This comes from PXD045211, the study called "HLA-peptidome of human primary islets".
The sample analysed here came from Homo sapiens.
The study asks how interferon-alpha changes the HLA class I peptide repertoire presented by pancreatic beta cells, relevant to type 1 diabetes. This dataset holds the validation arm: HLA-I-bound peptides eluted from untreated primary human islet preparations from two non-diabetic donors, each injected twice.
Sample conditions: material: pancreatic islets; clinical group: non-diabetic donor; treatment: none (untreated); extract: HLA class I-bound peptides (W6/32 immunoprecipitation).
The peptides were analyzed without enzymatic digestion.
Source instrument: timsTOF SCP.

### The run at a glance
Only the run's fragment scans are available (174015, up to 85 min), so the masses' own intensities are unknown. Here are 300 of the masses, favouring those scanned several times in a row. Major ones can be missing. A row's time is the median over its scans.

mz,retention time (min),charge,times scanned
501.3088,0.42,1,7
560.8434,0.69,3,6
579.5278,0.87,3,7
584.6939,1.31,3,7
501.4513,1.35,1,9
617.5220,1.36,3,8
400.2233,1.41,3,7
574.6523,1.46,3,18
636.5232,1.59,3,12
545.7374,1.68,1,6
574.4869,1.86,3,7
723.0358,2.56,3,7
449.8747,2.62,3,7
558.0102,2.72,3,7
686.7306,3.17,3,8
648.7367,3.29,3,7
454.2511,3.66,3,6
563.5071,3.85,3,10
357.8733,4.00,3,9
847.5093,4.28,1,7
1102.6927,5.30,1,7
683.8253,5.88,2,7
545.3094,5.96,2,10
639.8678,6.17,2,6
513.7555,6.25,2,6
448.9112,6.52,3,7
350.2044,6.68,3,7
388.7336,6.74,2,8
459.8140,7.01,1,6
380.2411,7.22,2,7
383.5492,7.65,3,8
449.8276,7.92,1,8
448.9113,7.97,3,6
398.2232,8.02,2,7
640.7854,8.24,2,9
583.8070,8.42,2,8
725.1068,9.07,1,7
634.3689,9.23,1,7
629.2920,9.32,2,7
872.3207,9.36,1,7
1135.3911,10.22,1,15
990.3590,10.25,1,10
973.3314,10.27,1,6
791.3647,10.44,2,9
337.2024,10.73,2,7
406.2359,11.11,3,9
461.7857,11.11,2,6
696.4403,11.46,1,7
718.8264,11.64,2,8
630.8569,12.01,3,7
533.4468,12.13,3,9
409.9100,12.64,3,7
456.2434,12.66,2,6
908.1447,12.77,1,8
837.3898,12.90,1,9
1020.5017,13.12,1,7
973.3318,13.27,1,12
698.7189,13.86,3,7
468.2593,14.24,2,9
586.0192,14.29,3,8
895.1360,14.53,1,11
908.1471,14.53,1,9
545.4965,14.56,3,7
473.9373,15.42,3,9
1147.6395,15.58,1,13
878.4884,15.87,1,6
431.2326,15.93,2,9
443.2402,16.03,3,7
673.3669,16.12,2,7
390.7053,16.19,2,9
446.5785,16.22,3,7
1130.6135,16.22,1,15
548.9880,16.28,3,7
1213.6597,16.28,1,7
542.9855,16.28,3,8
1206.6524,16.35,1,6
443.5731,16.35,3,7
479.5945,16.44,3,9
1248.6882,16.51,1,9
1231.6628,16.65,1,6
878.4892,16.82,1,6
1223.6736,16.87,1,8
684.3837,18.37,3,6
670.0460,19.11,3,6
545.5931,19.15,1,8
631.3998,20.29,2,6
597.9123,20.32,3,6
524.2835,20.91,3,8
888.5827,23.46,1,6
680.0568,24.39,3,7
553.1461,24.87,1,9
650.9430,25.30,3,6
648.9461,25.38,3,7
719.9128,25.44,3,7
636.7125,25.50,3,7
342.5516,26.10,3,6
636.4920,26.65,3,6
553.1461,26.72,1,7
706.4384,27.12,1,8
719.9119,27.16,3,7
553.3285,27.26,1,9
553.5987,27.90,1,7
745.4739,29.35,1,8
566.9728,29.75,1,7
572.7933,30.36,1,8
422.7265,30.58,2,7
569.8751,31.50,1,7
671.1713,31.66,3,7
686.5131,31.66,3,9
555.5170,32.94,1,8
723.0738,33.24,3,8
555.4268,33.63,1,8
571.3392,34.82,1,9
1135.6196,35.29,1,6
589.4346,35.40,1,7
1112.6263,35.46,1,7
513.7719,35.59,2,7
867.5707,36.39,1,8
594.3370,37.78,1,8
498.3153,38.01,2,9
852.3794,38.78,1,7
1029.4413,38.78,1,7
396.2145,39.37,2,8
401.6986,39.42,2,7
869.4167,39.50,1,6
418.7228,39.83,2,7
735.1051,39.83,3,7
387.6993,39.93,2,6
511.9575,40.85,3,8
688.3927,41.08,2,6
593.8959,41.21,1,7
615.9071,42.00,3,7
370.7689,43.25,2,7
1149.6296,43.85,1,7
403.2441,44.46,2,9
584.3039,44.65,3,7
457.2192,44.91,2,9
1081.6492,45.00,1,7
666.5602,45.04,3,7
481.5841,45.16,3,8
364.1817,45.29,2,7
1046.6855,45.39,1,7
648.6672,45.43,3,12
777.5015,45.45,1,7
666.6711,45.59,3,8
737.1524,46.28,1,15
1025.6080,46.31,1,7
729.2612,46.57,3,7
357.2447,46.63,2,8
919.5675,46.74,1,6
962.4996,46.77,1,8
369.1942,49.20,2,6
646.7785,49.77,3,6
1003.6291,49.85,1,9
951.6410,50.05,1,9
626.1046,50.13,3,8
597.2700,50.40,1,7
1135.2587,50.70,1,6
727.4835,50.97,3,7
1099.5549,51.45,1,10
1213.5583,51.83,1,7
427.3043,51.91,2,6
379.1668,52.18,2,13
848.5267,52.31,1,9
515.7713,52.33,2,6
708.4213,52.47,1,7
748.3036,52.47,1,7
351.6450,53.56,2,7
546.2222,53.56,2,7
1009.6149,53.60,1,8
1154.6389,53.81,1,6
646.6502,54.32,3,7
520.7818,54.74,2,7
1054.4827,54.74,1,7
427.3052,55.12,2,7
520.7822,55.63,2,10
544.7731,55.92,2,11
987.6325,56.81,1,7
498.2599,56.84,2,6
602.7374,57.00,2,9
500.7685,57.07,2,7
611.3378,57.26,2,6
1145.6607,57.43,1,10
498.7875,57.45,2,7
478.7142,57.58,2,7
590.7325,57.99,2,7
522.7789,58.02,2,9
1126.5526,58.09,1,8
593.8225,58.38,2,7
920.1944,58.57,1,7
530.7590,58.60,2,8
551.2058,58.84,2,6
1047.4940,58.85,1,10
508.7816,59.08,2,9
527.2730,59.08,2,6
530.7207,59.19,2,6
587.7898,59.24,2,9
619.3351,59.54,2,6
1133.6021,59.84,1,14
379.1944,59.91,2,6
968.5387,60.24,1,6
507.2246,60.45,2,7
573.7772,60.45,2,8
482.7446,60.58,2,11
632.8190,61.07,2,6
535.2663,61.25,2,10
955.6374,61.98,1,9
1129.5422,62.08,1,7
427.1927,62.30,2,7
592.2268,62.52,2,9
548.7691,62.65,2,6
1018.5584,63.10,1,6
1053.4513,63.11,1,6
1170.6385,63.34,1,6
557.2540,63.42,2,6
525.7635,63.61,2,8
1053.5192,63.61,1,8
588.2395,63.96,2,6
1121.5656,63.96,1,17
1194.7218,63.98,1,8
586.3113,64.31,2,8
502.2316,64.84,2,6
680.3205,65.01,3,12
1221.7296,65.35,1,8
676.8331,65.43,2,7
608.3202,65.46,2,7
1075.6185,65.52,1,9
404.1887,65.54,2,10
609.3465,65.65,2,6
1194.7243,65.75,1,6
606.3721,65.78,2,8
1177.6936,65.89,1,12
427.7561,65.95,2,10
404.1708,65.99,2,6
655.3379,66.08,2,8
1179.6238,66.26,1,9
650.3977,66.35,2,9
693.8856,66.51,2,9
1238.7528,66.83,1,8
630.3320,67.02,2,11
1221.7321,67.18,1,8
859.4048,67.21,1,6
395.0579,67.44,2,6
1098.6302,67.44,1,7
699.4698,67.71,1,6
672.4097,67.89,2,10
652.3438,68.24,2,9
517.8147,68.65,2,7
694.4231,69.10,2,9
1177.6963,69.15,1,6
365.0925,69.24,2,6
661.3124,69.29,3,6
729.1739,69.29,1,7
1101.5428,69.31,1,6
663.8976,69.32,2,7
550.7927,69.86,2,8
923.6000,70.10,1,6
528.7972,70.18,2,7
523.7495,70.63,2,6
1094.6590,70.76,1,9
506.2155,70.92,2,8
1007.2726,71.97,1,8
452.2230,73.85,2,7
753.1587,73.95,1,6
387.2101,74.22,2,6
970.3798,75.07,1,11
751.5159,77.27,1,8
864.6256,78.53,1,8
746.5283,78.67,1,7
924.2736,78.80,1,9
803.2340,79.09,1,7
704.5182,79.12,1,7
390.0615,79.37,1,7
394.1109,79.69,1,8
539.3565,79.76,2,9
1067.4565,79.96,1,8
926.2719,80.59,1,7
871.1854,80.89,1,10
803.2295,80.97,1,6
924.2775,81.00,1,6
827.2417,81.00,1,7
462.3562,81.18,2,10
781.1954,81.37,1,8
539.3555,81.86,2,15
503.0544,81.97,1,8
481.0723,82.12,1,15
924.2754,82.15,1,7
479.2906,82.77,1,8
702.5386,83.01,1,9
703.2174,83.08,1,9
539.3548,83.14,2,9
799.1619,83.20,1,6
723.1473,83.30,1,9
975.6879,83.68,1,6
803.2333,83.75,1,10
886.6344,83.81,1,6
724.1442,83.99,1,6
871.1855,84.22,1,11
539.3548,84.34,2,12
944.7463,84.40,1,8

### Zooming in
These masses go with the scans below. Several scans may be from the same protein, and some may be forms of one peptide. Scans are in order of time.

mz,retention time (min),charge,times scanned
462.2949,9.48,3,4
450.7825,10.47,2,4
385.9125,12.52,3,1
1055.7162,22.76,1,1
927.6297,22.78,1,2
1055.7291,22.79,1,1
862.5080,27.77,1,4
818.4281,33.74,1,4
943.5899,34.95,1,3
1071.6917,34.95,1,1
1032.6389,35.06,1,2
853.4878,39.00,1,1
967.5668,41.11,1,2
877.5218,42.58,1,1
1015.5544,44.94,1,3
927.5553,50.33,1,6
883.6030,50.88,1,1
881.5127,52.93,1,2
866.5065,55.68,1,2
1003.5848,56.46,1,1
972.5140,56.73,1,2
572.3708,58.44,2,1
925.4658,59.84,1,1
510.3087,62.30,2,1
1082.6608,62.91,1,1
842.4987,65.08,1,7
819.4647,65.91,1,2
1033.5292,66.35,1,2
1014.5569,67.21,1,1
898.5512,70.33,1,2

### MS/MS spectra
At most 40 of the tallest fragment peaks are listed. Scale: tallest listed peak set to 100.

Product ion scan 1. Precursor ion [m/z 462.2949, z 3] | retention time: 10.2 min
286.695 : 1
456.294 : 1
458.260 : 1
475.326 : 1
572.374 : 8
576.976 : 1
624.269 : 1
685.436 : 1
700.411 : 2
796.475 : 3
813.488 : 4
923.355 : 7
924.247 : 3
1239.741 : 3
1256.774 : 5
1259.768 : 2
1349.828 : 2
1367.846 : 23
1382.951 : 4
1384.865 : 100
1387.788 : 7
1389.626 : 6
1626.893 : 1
Plausible peptides:
- KTRISNLPTVKK: 0.90
Source protein: Glutathione S-transferase A1 (GSTA1, P08263) (or a close relative)
Assigned peaks:
- 286.695: y5++
- 456.294: p-H2O+++
- 475.326: y4+
- 572.374: y5+
- 685.436: y6+
- 700.411: b6+
- 796.475: b7-NH3+
- 813.488: b7+
- 1239.741: y11-NH3+
- 1256.774: y11+
- 1384.865: p+

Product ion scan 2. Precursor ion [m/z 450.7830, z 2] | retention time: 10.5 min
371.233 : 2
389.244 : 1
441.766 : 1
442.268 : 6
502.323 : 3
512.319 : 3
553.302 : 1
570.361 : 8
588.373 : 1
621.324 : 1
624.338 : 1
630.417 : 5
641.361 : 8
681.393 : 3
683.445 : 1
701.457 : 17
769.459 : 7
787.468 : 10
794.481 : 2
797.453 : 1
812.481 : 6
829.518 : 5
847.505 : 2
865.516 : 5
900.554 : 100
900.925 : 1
Plausible peptides:
- AQAKIEKI: 0.98
Source protein: WASH complex subunit 1 (WASHC1, A8K0Z3) (or a close relative)
Assigned peaks:
- 371.233: y3-H2O+
- 389.244: y3+
- 442.268: p-NH3++
- 502.323: y4+
- 512.319: b5+
- 624.338: b6-NH3+
- 630.417: y5+
- 641.361: b6+
- 683.445: y6-H2O+
- 701.457: y6+
- 769.459: b7+
- 812.481: y7-NH3+
- 829.518: y7+
- 900.554: p+

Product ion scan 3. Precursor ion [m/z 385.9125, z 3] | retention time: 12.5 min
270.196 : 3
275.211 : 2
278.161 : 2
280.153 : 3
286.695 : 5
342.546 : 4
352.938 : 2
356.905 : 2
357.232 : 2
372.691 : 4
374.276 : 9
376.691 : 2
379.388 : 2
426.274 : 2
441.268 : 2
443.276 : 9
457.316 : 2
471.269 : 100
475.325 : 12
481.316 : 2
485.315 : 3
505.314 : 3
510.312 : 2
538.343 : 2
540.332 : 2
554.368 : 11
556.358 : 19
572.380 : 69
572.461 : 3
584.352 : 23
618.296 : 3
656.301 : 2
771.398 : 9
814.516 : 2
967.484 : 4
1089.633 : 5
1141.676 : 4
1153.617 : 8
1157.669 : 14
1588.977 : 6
Compared with scan 1, this peptide measures about 229.15 Da lighter. The peaks in common include that scan's y4+, y5+ and y5++. Shifted by that mass: scan 1's b6+ to 471.269 (b4+ here), b7+ to 584.352 (b5+ here).
Plausible peptides:
- RISNLPTVKK: 0.99
Source protein: Glutathione S-transferase A1 (GSTA1, P08263) (or a close relative)
Assigned peaks:
- 270.196: b2+
- 275.211: y2+
- 286.695: y5++
- 357.232: b3+
- 374.276: y3+
- 426.274: internal PTVK
- 441.268: b8++
- 443.276: a4+
- 457.316: y4-H2O+
- 471.269: b4+
- 475.325: y4+
- 505.314: b9++
- 554.368: y5-H2O+
- 556.358: a5+
- 572.380: y5+
- 584.352: b5+

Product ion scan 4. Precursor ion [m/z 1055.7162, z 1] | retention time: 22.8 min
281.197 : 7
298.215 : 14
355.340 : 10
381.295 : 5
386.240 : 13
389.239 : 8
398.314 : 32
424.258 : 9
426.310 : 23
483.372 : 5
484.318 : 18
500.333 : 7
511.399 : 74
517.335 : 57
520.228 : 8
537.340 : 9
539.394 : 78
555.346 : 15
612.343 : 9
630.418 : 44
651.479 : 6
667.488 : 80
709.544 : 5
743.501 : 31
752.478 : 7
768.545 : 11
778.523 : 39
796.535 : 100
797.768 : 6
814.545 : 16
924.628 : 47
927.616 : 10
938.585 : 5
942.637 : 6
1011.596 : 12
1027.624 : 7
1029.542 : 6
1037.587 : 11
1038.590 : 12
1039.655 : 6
Plausible peptides:
- KLALIKEKI: 0.99
Source protein: Glutathione S-transferase A1 (GSTA1, P08263)
Assigned peaks:
- 298.215: internal LAL
- 386.240: internal KEK
- 389.239: y3+
- 398.314: a4+
- 426.310: b4+
- 484.318: internal LIKE
- 511.399: a5+
- 517.335: y4+
- 539.394: b5+
- 630.418: y5+
- 667.488: b6+
- 743.501: y6+
- 768.545: a7+
- 778.523: b7-H2O+
- 796.535: b7+
- 814.545: y7+
- 924.628: b8+
- 927.616: y8+

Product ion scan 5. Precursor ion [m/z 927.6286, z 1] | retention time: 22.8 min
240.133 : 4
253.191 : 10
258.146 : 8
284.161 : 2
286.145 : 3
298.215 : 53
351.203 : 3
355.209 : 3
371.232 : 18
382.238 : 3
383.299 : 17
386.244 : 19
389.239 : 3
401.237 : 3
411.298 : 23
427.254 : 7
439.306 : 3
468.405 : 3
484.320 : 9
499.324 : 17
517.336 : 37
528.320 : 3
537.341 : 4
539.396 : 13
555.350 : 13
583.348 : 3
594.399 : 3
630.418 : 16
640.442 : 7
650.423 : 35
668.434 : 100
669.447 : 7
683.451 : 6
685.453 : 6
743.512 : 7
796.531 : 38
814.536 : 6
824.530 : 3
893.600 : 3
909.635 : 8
Compared with scan 4, this peptide measures about 128.09 Da lighter. The peaks in common include scan 4's y3+, y4+, y5+, y6+ and y7+. Moved by the same mass: scan 4's b4+ to 298.215 (b3+ here), b5+ to 411.298 (b4+ here), b6+ to 539.396 (b5+ here), b7+ to 668.434 (b6+ here), b8+ to 796.531 (b7+ here).
Plausible peptides:
- LALIKEKI: 0.99
Source protein: Glutathione S-transferase A1 (GSTA1, P08263)
Assigned peaks:
- 240.133: internal KE-H2O
- 258.146: internal KE
- 298.215: b3+
- 371.232: y3-H2O+
- 383.299: a4+
- 386.244: internal KEK
- 389.239: y3+
- 411.298: b4+
- 484.320: internal LIKE
- 499.324: y4-H2O+
- 517.336: y4+
- 539.396: b5+
- 630.418: y5+
- 640.442: a6+
- 650.423: b6-H2O+
- 668.434: b6+
- 669.447: b6+ M+1
- 743.512: y6+
- 796.531: b7+
- 814.536: y7+
- 909.635: p-H2O+

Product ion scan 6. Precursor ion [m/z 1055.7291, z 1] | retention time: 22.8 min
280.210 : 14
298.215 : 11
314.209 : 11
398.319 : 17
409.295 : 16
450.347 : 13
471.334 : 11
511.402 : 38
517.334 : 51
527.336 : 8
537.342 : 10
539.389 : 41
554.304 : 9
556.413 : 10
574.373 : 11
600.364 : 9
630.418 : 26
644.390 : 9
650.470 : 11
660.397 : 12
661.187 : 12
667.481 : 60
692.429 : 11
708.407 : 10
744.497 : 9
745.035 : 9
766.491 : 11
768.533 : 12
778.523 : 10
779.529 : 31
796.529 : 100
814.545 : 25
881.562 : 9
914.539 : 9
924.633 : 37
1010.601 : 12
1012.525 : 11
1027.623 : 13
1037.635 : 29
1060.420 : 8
Same precursor as scan 4 and at about the same time. The peaks in common include that scan's b5+, b6+, b7+, b8+, y4+, y5+ and y7+.
Plausible peptides:
- KLALIKEKI: 0.99
Source protein: Glutathione S-transferase A1 (GSTA1, P08263)
Assigned peaks:
- 298.215: internal LAL
- 511.402: a5+
- 517.334: y4+
- 539.389: b5+
- 630.418: y5+
- 650.470: b6-NH3+
- 667.481: b6+
- 768.533: a7+
- 778.523: b7-H2O+
- 796.529: b7+
- 814.545: y7+
- 924.633: b8+

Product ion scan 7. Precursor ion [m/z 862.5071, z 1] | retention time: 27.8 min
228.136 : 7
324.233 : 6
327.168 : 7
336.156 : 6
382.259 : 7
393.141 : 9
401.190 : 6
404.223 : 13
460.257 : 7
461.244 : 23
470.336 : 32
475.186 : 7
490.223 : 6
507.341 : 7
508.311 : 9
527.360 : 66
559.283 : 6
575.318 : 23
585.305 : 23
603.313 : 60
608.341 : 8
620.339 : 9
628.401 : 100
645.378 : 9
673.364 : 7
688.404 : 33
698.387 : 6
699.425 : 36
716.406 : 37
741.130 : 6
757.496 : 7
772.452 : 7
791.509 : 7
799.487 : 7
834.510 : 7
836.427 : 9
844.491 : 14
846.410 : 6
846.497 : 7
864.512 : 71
Plausible peptides:
- YATGPLLK: 0.95
Source protein: Thioredoxin reductase-like selenoprotein T (SELENOT, P62341)
Assigned peaks:
- 324.233: internal PLL
- 327.168: internal ATGP
- 336.156: b3+
- 470.336: y4+
- 490.223: b5+
- 527.360: y5+
- 575.318: a6+
- 585.305: b6-H2O+
- 603.313: b6+
- 628.401: y6+
- 688.404: a7+
- 698.387: b7-H2O+
- 699.425: y7+
- 716.406: b7+
- 844.491: p-H2O+

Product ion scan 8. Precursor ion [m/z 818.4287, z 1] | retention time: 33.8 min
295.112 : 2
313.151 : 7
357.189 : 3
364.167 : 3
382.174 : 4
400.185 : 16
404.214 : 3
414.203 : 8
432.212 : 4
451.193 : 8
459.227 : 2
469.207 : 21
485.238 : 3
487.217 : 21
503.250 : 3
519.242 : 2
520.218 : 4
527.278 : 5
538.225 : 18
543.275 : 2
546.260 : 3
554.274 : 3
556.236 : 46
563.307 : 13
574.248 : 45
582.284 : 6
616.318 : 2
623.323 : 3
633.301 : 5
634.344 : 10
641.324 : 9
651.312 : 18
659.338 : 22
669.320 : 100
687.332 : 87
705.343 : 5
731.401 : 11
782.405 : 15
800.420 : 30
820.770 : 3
Plausible peptides:
- SPAGSSSIL: 0.99
Source protein: Zinc finger and SCAN domain-containing protein 18 (ZSCAN18, Q8TBC5)
Assigned peaks:
- 313.151: b4+
- 382.174: b5-H2O+
- 400.185: b5+
- 459.227: a6+
- 469.207: b6-H2O+
- 487.217: b6+
- 546.260: a7+
- 556.236: b7-H2O+
- 563.307: y6+
- 574.248: b7+
- 634.344: y7+
- 659.338: a8+
- 669.320: b8-H2O+
- 687.332: b8+
- 731.401: y8+
- 800.420: p-H2O+

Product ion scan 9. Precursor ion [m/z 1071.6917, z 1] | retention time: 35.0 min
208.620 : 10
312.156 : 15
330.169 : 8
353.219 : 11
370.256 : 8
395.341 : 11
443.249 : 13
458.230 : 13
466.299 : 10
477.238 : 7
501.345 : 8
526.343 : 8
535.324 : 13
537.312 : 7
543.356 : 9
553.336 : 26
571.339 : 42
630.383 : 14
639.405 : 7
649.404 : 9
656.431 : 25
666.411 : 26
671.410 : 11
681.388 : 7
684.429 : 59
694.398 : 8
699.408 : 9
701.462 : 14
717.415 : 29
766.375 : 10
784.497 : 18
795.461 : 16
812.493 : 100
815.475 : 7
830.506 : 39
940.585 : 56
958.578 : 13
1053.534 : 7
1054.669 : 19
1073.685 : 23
Plausible peptides:
- KLISELQKL: 0.90
- LSELKIQKI: 0.05
Different peptides fit this precursor.
Source protein: Telomere-associated protein RIF1 (RIF1, Q5UIP0)
Assigned peaks for the first candidate:
- 312.156: internal ISE-H2O
- 330.169: internal ISE
- 443.249: internal LISE
- 458.230: internal SELQ
- 501.345: y4+
- 543.356: a5+
- 553.336: b5-H2O+
- 571.339: b5+
- 630.383: y5+
- 656.431: a6+
- 666.411: b6-H2O+
- 684.429: b6+
- 699.408: y6-H2O+
- 717.415: y6+
- 784.497: a7+
- 795.461: b7-NH3+
- 812.493: b7+
- 830.506: y7+
- 940.585: b8+
- 1054.669: p-NH3+

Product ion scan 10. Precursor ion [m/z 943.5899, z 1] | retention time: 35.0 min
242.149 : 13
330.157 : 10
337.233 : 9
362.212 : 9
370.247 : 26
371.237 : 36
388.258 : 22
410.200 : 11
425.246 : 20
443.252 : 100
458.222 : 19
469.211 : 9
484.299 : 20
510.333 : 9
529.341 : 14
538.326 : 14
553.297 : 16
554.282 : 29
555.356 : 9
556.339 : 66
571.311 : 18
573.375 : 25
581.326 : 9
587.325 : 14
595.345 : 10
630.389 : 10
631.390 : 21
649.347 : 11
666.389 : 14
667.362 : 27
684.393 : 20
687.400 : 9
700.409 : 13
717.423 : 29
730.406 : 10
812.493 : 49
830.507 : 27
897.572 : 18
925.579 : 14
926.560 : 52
Compared with scan 9, the neutral mass is about 128.10 Da lighter. Recurring here: that scan's y5+, y6+ and y7+. Shifted by that mass: that scan's b6+ to 556.339 (b5+ here), b7+ to 684.393 (b6+ here), b8+ to 812.493 (b7+ here).
Plausible peptides:
- LISELQKL: 0.99
Source protein: Telomere-associated protein RIF1 (RIF1, Q5UIP0)
Assigned peaks:
- 242.149: internal LQ
- 370.247: y3-H2O+
- 388.258: y3+
- 425.246: b4-H2O+
- 443.252: b4+
- 458.222: internal SELQ
- 538.326: b5-H2O+
- 556.339: b5+
- 630.389: y5+
- 666.389: b6-H2O+
- 667.362: b6-NH3+
- 684.393: b6+
- 717.423: y6+
- 812.493: b7+
- 830.507: y7+
- 925.579: p-H2O+
- 926.560: p-NH3+

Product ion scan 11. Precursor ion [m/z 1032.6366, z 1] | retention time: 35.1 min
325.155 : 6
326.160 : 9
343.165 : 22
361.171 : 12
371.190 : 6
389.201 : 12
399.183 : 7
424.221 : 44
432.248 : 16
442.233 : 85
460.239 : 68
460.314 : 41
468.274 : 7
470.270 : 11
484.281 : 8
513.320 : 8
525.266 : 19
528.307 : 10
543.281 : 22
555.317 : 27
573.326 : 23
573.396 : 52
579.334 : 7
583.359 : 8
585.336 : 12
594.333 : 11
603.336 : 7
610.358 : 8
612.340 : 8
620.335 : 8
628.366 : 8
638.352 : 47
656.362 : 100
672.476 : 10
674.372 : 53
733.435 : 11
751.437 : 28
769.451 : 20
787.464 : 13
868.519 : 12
Plausible peptides:
- ATTSVITIVK: 0.99
Source protein: Transcription factor MafK (MAFK, O60675)
Assigned peaks:
- 361.171: b4+
- 389.201: internal TTSV
- 432.248: a5+
- 442.233: b5-H2O+
- 460.239: b5+
- 460.314: y4+
- 555.317: b6-H2O+
- 573.326: b6+
- 573.396: y5+
- 656.362: b7-H2O+
- 672.476: y6+
- 674.372: b7+
- 769.451: b8-H2O+
- 787.464: b8+
- 868.519: b9-H2O+

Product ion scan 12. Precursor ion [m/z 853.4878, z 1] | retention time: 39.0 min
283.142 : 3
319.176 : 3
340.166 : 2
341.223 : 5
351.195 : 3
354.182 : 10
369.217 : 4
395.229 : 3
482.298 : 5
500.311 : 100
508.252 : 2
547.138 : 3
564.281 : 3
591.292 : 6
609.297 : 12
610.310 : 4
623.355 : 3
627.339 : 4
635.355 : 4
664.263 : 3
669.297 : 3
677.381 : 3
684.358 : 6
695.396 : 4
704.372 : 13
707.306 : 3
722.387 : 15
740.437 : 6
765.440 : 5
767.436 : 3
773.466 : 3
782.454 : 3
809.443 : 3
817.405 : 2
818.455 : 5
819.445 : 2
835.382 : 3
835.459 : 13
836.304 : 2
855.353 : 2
Plausible peptides:
- APGQPGTIL: 0.99
Source protein: Host cell factor 1 (HCFC1, P51610)
Assigned peaks:
- 283.142: internal PGQ
- 340.166: internal GQPG
- 354.182: b4+
- 369.217: internal PGTI
- 482.298: y5-H2O+
- 500.311: y5+
- 508.252: b6+
- 591.292: b7-H2O+
- 609.297: b7+
- 610.310: b7+ M+1
- 704.372: b8-H2O+
- 722.387: b8+
- 765.440: y8-NH3+
- 782.454: y8+
- 835.459: p-H2O+

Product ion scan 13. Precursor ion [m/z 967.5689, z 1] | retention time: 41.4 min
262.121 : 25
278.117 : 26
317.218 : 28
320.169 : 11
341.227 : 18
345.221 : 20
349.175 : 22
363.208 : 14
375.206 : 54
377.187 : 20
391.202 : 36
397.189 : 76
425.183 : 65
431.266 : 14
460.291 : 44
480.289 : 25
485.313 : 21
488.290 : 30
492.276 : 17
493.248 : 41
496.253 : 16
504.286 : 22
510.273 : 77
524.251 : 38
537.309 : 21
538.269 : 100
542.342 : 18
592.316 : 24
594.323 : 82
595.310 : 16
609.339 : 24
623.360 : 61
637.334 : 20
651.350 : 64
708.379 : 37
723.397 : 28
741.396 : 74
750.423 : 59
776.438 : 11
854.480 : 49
Plausible peptides:
- ILFGGYVAK: 0.99
Source protein: Transmembrane protein 50A (TMEM50A, O95807)
Assigned peaks:
- 262.121: internal FGG
- 278.117: internal GGY
- 317.218: y3+
- 375.206: internal LFGG
- 377.187: internal GGYV
- 391.202: internal GYVA
- 425.183: internal FGGY
- 431.266: b4+
- 460.291: a5+
- 480.289: y4+
- 488.290: b5+
- 537.309: y5+
- 594.323: y6+
- 623.360: a6+
- 651.350: b6+
- 741.396: y7+
- 750.423: b7+
- 854.480: y8+

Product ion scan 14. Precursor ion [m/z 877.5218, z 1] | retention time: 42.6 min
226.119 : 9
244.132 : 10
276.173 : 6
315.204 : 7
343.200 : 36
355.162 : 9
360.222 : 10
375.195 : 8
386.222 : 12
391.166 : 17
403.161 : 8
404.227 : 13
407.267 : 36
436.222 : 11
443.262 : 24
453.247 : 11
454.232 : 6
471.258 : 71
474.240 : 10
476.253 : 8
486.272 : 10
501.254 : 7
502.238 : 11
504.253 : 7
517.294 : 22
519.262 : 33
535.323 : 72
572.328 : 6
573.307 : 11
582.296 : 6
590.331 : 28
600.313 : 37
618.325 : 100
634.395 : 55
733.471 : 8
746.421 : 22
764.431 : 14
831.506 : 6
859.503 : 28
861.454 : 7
Plausible peptides:
- GSVVQFKI: 0.98
Source protein: Small ubiquitin-related modifier 3 (SUMO3, P55854) (or a close relative)
Assigned peaks:
- 244.132: b3+
- 276.173: internal FK
- 315.204: a4+
- 343.200: b4+
- 404.227: internal QFK
- 407.267: y3+
- 443.262: a5+
- 453.247: b5-H2O+
- 454.232: b5-NH3+
- 471.258: b5+
- 535.323: y4+
- 590.331: a6+
- 600.313: b6-H2O+
- 618.325: b6+
- 634.395: y5+
- 733.471: y6+
- 746.421: b7+
- 859.503: p-H2O+

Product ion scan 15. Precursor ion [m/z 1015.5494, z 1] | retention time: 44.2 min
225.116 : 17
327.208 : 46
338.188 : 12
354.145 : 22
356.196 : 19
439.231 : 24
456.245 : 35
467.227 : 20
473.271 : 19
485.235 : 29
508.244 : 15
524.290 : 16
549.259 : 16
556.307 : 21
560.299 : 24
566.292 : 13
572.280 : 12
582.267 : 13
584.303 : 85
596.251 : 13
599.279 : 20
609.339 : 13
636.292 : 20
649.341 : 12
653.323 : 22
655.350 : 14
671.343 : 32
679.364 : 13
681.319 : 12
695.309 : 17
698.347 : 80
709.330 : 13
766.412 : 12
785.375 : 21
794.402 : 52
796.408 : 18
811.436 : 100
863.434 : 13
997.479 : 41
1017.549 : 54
Plausible peptides:
- NLVEQNISV: 0.95
Source protein: Ubiquitin carboxyl-terminal hydrolase BAP1 (BAP1, Q92560)
Assigned peaks:
- 327.208: b3+
- 356.196: internal QNI
- 456.245: b4+
- 485.235: internal EQNI
- 556.307: a5+
- 560.299: y5+
- 566.292: b5-H2O+
- 584.303: b5+
- 671.343: y6-H2O+
- 681.319: b6-NH3+
- 698.347: b6+
- 794.402: b7-NH3+
- 811.436: b7+

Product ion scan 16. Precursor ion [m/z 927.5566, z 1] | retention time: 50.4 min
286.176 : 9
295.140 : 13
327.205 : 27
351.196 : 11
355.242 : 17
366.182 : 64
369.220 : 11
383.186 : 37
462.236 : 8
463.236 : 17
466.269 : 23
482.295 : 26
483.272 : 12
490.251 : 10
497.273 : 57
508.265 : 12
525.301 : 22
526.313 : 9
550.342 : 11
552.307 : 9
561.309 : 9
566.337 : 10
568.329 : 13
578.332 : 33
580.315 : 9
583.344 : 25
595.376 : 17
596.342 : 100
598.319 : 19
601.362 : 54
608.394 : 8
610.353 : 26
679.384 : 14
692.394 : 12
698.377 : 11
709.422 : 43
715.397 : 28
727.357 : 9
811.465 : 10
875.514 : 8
Plausible peptides:
- VINPTAITV: 0.98
Source protein: Host cell factor 1 (HCFC1, P51610)
Assigned peaks:
- 286.176: internal TAI
- 327.205: b3+
- 508.265: b5-NH3+
- 525.301: b5+
- 526.313: b5+ M+1
- 578.332: b6-H2O+
- 583.344: y6-H2O+
- 596.342: b6+
- 601.362: y6+
- 692.394: b7-NH3+
- 698.377: y7-NH3+
- 709.422: b7+
- 715.397: y7+
- 811.465: y8-NH3+

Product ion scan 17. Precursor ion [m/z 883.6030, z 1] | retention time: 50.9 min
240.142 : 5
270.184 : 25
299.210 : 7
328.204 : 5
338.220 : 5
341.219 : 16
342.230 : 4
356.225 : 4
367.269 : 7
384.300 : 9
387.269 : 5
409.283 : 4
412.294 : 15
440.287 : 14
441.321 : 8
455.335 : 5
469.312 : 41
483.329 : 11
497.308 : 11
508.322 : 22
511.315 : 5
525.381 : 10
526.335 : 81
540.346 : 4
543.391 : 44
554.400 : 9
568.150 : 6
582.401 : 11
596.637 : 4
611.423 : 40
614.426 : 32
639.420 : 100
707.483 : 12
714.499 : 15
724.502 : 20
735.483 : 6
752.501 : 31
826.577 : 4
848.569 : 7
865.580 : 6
Plausible peptides:
- GVLAKGLLL: 0.60
- GLVAKGLLL: 0.25
- GLVAKGLLI: 0.05
Assigned peaks for the first candidate:
- 270.184: b3+
- 299.210: internal KGL
- 341.219: b4+
- 412.294: internal VLAK
- 441.321: a5+
- 469.312: b5+
- 508.322: b6-H2O+
- 526.335: b6+
- 543.391: y5+
- 611.423: a7+
- 614.426: y6+
- 639.420: b7+
- 724.502: a8+
- 735.483: b8-NH3+
- 752.501: b8+
- 826.577: y8+
- 865.580: p-H2O+

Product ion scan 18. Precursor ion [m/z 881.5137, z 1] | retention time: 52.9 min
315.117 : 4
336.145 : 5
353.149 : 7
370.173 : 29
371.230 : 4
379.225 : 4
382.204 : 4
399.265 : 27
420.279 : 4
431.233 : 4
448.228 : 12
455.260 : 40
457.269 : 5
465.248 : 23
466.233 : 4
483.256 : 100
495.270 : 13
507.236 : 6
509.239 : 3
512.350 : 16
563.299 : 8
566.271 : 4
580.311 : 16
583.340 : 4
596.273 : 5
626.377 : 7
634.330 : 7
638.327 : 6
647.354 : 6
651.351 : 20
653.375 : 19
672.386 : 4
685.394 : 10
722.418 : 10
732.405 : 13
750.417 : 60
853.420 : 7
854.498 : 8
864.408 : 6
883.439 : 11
Plausible peptides:
- SPANLPAVL: 0.99
Source protein: Host cell factor 1 (HCFC1, P51610)
Assigned peaks:
- 353.149: b4-NH3+
- 370.173: b4+
- 399.265: y4+
- 455.260: a5+
- 465.248: b5-H2O+
- 466.233: b5-NH3+
- 483.256: b5+
- 512.350: y5+
- 563.299: b6-NH3+
- 580.311: b6+
- 626.377: y6+
- 634.330: b7-NH3+
- 651.351: b7+
- 722.418: a8+
- 732.405: b8-H2O+
- 750.417: b8+

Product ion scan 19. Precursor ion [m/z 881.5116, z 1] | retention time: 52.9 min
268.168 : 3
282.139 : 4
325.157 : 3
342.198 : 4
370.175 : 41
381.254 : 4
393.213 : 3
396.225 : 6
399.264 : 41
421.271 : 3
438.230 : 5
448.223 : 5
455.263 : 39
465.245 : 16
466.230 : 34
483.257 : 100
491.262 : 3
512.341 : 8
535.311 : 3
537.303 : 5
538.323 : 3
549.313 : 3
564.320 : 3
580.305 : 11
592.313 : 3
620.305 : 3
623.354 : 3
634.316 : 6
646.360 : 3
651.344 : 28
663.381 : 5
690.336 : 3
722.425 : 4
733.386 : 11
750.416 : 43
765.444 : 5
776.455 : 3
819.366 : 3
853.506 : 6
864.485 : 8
The same precursor as scan 18 and at about the same time. Recurring here: that scan's b4+, b5+, b6+, b7+, b8+, y4+ and y5+.
Plausible peptides:
- SPANLPAVL: 0.99
Source protein: Host cell factor 1 (HCFC1, P51610)
Assigned peaks:
- 268.168: internal PAV
- 370.175: b4+
- 381.254: y4-H2O+
- 396.225: internal PANL
- 399.264: y4+
- 455.263: a5+
- 465.245: b5-H2O+
- 466.230: b5-NH3+
- 483.257: b5+
- 512.341: y5+
- 564.320: internal PANLPA
- 580.305: b6+
- 623.354: a7+
- 634.316: b7-NH3+
- 651.344: b7+
- 722.425: a8+
- 733.386: b8-NH3+
- 750.416: b8+
- 864.485: p-NH3+

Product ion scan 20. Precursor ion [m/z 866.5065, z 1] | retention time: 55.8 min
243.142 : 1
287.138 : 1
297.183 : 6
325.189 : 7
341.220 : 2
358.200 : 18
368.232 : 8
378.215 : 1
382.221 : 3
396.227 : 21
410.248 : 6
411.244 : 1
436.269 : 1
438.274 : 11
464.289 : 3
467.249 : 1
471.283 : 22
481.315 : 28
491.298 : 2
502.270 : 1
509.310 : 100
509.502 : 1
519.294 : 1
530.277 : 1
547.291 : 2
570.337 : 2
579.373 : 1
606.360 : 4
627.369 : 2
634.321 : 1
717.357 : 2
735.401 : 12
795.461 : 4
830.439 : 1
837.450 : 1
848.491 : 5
Plausible peptides:
- APAGVLPEL: 0.99
Source protein: Zinc finger and SCAN domain-containing protein 18 (ZSCAN18, Q8TBC5)
Assigned peaks:
- 325.189: internal PAGV
- 341.220: internal AGVL
- 358.200: y3+
- 368.232: a5+
- 378.215: b5-H2O+
- 396.227: b5+
- 438.274: internal PAGVL
- 471.283: y4+
- 481.315: a6+
- 491.298: b6-H2O+
- 509.310: b6+
- 570.337: y5+
- 606.360: b7+
- 627.369: y6+
- 735.401: b8+
- 795.461: y8+
- 848.491: p-H2O+

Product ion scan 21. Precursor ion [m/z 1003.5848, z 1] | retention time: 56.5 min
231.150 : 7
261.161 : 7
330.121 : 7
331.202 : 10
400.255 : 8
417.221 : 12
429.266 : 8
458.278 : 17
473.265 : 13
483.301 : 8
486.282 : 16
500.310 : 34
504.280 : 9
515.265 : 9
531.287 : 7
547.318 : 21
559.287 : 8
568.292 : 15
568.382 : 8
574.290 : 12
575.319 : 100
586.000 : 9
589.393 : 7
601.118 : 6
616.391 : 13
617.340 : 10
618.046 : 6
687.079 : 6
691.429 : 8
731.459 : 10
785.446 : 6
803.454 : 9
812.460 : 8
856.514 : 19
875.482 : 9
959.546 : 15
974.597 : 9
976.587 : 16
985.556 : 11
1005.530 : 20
Plausible peptides:
- KLFDAPLSI: 0.98
Source protein: WASH complex subunit 1 (WASHC1, A8K0Z3) (or a close relative)
Assigned peaks:
- 429.266: y4+
- 486.282: b4-H2O+
- 500.310: y5+
- 504.280: b4+
- 547.318: a5+
- 575.319: b5+
- 785.446: b7+
- 875.482: y8+
- 985.556: p-H2O+

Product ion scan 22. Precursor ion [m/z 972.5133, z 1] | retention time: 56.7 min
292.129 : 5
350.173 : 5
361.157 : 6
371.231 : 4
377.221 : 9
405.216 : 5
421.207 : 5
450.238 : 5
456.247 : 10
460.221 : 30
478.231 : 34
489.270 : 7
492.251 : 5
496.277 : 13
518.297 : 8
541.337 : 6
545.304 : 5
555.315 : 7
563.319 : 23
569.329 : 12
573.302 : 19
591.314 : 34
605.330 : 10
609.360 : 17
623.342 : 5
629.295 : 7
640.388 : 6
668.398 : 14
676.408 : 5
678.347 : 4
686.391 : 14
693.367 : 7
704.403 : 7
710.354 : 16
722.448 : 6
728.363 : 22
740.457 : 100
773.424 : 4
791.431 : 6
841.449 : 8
Plausible peptides:
- SVYAGILSY: 0.99
Source protein: Fibroblast growth factor receptor 3 (FGFR3, P22607)
Assigned peaks:
- 292.129: internal YAG
- 350.173: b3+
- 371.231: internal GILS
- 405.216: internal YAGI
- 421.207: b4+
- 450.238: a5+
- 460.221: b5-H2O+
- 478.231: b5+
- 563.319: a6+
- 573.302: b6-H2O+
- 591.314: b6+
- 605.330: y6-H2O+
- 623.342: y6+
- 676.408: a7+
- 686.391: b7-H2O+
- 704.403: b7+
- 773.424: b8-H2O+
- 791.431: b8+

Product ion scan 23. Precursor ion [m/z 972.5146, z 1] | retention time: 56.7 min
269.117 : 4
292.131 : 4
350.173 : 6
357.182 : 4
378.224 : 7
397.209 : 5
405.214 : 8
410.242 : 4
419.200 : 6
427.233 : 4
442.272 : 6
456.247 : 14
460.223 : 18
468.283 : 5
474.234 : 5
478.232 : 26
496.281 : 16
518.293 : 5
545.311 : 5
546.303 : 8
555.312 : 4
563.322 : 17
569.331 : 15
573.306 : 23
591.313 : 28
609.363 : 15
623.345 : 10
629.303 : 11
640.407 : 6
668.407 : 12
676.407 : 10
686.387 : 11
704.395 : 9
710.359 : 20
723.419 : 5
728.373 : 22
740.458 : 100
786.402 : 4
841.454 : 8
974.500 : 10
The same precursor as scan 22 and at about the same time. Shared peaks include scan 22's b3+, b5+, b6+, b7+ and y6+.
Plausible peptides:
- SVYAGILSY: 0.99
Source protein: Fibroblast growth factor receptor 3 (FGFR3, P22607)
Assigned peaks:
- 269.117: y2+
- 292.131: internal YAG
- 350.173: b3+
- 405.214: internal YAGI
- 460.223: b5-H2O+
- 478.232: b5+
- 563.322: a6+
- 573.306: b6-H2O+
- 591.313: b6+
- 623.345: y6+
- 676.407: a7+
- 686.387: b7-H2O+
- 704.395: b7+
- 786.402: y7+

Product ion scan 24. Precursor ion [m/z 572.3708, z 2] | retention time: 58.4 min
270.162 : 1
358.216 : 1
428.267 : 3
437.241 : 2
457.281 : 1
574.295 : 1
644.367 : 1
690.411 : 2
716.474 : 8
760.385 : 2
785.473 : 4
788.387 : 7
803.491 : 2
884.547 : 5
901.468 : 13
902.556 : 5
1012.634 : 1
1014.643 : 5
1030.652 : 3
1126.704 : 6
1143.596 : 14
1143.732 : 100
Plausible peptides:
- KLWPLFVKL: 0.90
Source protein: Telomere-associated protein RIF1 (RIF1, Q5UIP0)
Assigned peaks:
- 428.267: b3+
- 716.474: y6+
- 785.473: b6+
- 884.547: b7+
- 902.556: y7+
- 1012.634: b8+
- 1143.732: p+

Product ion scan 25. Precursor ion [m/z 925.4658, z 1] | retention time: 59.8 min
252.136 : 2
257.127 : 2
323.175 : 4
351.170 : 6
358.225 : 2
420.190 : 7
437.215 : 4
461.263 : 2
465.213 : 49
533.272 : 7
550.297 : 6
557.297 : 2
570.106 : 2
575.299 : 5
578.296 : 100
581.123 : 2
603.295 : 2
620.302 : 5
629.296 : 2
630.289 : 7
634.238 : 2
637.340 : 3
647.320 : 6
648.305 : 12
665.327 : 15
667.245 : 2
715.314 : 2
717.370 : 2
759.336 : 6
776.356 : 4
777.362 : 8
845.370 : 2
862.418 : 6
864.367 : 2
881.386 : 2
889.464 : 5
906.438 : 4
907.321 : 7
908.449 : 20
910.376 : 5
Plausible peptides:
- [Gln->pyro-Glu]-QPAANLSEL: 0.99
Source protein: Histone acetyltransferase KAT2A (KAT2A, Q92830)
Assigned peaks:
- 252.136: a3+
- 257.127: internal AAN
- 323.175: a4+
- 351.170: b4+
- 437.215: a5+
- 461.263: y4+
- 465.213: b5+
- 550.297: a6+
- 557.297: y5-H2O+
- 575.299: y5+
- 578.296: b6+
- 637.340: a7+
- 647.320: b7-H2O+
- 648.305: b7-NH3+
- 665.327: b7+
- 717.370: y7+
- 776.356: b8-H2O+
- 777.362: b8-NH3+
- 908.449: p-NH3+

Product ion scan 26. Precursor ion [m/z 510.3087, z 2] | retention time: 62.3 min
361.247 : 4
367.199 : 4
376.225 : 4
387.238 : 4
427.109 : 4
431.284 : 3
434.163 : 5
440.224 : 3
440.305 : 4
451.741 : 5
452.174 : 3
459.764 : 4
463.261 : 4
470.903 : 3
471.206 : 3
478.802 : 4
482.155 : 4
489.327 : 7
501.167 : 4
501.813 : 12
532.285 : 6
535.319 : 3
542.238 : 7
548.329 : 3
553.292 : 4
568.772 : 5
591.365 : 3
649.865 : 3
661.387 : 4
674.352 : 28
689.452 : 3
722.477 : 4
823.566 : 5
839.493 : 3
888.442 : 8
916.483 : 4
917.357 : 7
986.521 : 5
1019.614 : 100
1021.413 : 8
Plausible peptides: unknown

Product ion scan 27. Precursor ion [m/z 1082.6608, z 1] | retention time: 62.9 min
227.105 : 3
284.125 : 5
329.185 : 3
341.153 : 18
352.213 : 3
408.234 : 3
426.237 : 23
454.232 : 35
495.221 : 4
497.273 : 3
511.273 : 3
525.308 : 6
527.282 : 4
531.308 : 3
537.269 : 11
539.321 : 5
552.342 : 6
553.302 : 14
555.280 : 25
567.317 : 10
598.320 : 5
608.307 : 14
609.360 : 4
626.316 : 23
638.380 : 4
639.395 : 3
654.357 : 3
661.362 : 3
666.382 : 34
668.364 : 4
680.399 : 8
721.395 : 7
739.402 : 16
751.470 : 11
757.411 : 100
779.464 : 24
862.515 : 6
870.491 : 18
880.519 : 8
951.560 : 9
Plausible peptides:
- VLLPEGGITAI: 0.99
Source protein: Probable RNA-binding protein 19 (RBM19, Q9Y4C8)
Assigned peaks:
- 227.105: internal PE
- 284.125: internal PEG
- 329.185: internal GGIT
- 454.232: internal PEGGI
- 531.308: y6+
- 552.342: b5+
- 555.280: internal PEGGIT
- 609.360: b6+
- 638.380: a7+
- 666.382: b7+
- 739.402: y8-H2O+
- 751.470: a8+
- 757.411: y8+
- 779.464: b8+
- 862.515: b9-H2O+
- 870.491: y9+
- 880.519: b9+
- 951.560: b10+

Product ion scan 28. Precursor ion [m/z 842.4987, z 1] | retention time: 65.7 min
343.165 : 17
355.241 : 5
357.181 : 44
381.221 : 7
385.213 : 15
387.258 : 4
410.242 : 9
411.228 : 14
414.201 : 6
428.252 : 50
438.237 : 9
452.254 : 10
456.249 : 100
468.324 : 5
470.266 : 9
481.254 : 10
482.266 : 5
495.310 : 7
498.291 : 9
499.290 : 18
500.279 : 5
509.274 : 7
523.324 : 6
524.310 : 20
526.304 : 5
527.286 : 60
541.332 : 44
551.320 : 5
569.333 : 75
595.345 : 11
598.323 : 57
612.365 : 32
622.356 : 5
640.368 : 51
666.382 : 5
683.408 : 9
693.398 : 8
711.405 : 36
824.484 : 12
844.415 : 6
Plausible peptides:
- GIADVLAAL: 0.45
- ALGDVIAAL: 0.35
- ALEAALAAL: 0.05
Different peptides fit this precursor.
Assigned peaks for the first candidate:
- 355.241: internal VLAA
- 357.181: b4+
- 387.258: y4+
- 428.252: a5+
- 438.237: b5-H2O+
- 456.249: b5+
- 541.332: a6+
- 551.320: b6-H2O+
- 569.333: b6+
- 612.365: a7+
- 622.356: b7-H2O+
- 640.368: b7+
- 683.408: a8+
- 693.398: b8-H2O+
- 711.405: b8+
- 824.484: p-H2O+

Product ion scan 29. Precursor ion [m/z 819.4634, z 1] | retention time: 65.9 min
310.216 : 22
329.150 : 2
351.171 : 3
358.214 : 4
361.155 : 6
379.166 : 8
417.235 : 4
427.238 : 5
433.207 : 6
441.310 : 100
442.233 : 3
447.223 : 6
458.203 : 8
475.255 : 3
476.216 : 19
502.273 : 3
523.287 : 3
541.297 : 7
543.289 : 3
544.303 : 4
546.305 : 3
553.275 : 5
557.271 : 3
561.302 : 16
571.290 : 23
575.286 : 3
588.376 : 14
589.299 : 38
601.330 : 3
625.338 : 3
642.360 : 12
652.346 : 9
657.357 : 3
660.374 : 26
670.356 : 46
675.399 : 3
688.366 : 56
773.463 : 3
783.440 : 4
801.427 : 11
Plausible peptides:
- SGSFPLVL: 0.99
Source protein: Thyrotroph embryonic factor (TEF, Q10587)
Assigned peaks:
- 310.216: internal PLV
- 351.171: a4+
- 358.214: internal FPL
- 361.155: b4-H2O+
- 379.166: b4+
- 441.310: y4+
- 458.203: b5-H2O+
- 476.216: b5+
- 561.302: a6+
- 571.290: b6-H2O+
- 588.376: y5+
- 589.299: b6+
- 660.374: a7+
- 670.356: b7-H2O+
- 675.399: y6+
- 688.366: b7+

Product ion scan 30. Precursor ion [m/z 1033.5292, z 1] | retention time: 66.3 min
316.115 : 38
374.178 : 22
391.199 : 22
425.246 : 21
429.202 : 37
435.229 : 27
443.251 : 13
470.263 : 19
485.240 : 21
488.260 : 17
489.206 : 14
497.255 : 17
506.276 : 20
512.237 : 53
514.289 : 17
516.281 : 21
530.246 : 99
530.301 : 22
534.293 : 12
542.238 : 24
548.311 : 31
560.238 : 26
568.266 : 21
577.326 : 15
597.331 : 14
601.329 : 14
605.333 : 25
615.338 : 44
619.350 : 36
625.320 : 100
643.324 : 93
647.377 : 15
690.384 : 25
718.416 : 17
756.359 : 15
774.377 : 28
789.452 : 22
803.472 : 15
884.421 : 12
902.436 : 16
Plausible peptides:
- TLAEDLMQL: 0.99
Source protein: Mitoguardin 1 (MIGA1, Q8NAN2)
Assigned peaks:
- 316.115: internal AED
- 391.199: y3+
- 429.202: internal LAED
- 489.206: internal EDLM
- 512.237: b5-H2O+
- 530.246: b5+
- 615.338: a6+
- 625.320: b6-H2O+
- 643.324: b6+
- 756.359: b7-H2O+
- 774.377: b7+
- 884.421: b8-H2O+
- 902.436: b8+

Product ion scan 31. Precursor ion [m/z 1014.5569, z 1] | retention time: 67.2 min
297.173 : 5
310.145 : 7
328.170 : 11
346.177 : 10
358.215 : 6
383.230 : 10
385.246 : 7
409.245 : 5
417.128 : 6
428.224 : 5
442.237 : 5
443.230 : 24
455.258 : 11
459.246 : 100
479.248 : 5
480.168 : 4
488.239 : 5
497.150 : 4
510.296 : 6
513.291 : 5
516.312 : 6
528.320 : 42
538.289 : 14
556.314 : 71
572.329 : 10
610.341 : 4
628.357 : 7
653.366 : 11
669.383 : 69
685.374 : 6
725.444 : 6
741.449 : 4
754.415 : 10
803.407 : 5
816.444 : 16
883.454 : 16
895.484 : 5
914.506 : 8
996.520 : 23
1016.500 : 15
Plausible peptides:
- TPFPLPTEL: 0.99
Source protein: UPF0606 protein KIAA1549 (KIAA1549, Q9HCM3)
Assigned peaks:
- 346.177: b3+
- 358.215: internal FPL
- 409.245: internal PLPT
- 443.230: b4+
- 459.246: y4+
- 528.320: a5+
- 538.289: internal PLPTE
- 556.314: b5+
- 572.329: y5+
- 653.366: b6+
- 669.383: y6+
- 754.415: b7+
- 816.444: y7+
- 883.454: b8+

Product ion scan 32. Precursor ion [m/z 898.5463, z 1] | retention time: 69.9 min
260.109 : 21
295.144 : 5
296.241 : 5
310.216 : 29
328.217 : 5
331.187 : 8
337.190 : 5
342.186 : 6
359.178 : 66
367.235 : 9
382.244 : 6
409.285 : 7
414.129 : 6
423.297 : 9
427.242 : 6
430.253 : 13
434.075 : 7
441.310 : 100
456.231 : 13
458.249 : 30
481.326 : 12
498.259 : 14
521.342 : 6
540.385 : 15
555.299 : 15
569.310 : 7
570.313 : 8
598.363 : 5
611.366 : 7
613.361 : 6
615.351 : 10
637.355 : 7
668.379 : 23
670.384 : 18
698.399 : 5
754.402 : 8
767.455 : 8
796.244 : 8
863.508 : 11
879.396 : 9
Plausible peptides:
- GMAVVPIVI: 0.99
Source protein: Calcium channel flower homolog (CACFD1, Q9UGQ2)
Assigned peaks:
- 260.109: b3+
- 310.216: internal VPI
- 331.187: a4+
- 359.178: b4+
- 367.235: internal AVVP
- 409.285: internal VVPI
- 423.297: y4-H2O+
- 430.253: a5+
- 441.310: y4+
- 458.249: b5+
- 540.385: y5+
- 555.299: b6+
- 668.379: b7+
- 767.455: b8+

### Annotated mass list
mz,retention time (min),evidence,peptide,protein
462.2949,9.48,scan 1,KTRISNLPTVKK,GSTA1 (or a close relative)
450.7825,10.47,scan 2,AQAKIEKI,WASHC1 (or a close relative)
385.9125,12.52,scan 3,RISNLPTVKK,GSTA1 (or a close relative)
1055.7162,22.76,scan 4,KLALIKEKI,GSTA1
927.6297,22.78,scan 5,LALIKEKI,GSTA1
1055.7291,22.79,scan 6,KLALIKEKI,GSTA1
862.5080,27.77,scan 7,YATGPLLK,SELENOT
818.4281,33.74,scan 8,SPAGSSSIL,ZSCAN18
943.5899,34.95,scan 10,LISELQKL,RIF1
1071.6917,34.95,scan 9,KLISELQKL,RIF1
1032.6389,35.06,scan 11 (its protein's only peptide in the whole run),ATTSVITIVK,MAFK (rests on one peptide)
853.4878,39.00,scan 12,APGQPGTIL,HCFC1
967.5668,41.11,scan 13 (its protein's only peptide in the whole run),ILFGGYVAK,TMEM50A (rests on one peptide)
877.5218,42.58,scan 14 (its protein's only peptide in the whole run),GSVVQFKI,SUMO3 (or a close relative) (rests on one peptide)
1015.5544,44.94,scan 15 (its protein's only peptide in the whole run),NLVEQNISV,BAP1 (rests on one peptide)
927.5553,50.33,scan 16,VINPTAITV,HCFC1
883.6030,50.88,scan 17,GVLAKGLLL (uncertain),-
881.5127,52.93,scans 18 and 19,SPANLPAVL,HCFC1
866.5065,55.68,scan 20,APAGVLPEL,ZSCAN18
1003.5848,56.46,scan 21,KLFDAPLSI,WASHC1 (or a close relative)
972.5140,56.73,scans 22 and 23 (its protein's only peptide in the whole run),SVYAGILSY,FGFR3 (rests on one peptide)
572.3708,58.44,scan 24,KLWPLFVKL,RIF1
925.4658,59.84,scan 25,[Gln->pyro-Glu]-QPAANLSEL,KAT2A
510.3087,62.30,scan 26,unassigned,-
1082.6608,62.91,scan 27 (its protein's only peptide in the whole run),VLLPEGGITAI,RBM19 (rests on one peptide)
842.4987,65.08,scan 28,GIADVLAAL (only a guess),-
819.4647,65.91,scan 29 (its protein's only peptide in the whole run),SGSFPLVL,TEF (rests on one peptide)
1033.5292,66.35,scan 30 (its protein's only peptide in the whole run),TLAEDLMQL,MIGA1 (rests on one peptide)
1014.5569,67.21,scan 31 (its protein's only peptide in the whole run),TPFPLPTEL,KIAA1549 (rests on one peptide)
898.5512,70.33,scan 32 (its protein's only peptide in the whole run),GMAVVPIVI,CACFD1 (rests on one peptide)

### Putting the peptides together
- Scans 1, 3, 4, 5 and 6: 4 peptides of Glutathione S-transferase A1 (GSTA1, P08263). These scans cover residues 120-128 and 185-196 of its 222 residues. 2 of the peptides could also come from a close relative.
- Scans 2 and 21: 2 peptides of WASH complex subunit 1 (WASHC1, A8K0Z3). These scans cover residues 72-79 and 210-218 of its 465 residues. Each could also come from a close relative.
- Scans 8 and 20: 2 peptides of Zinc finger and SCAN domain-containing protein 18 (ZSCAN18, Q8TBC5). These scans cover residues 140-148 and 296-304 of its 510 residues.
- Scans 9, 10 and 24: 3 peptides of Telomere-associated protein RIF1 (RIF1, Q5UIP0). These scans cover residues 232-240 and 251-259 of its 2472 residues.
- Scans 12, 16, 18 and 19: 3 peptides of Host cell factor 1 (HCFC1, P51610). These scans cover residues 6-14, 838-846 and 923-931 of its 2035 residues.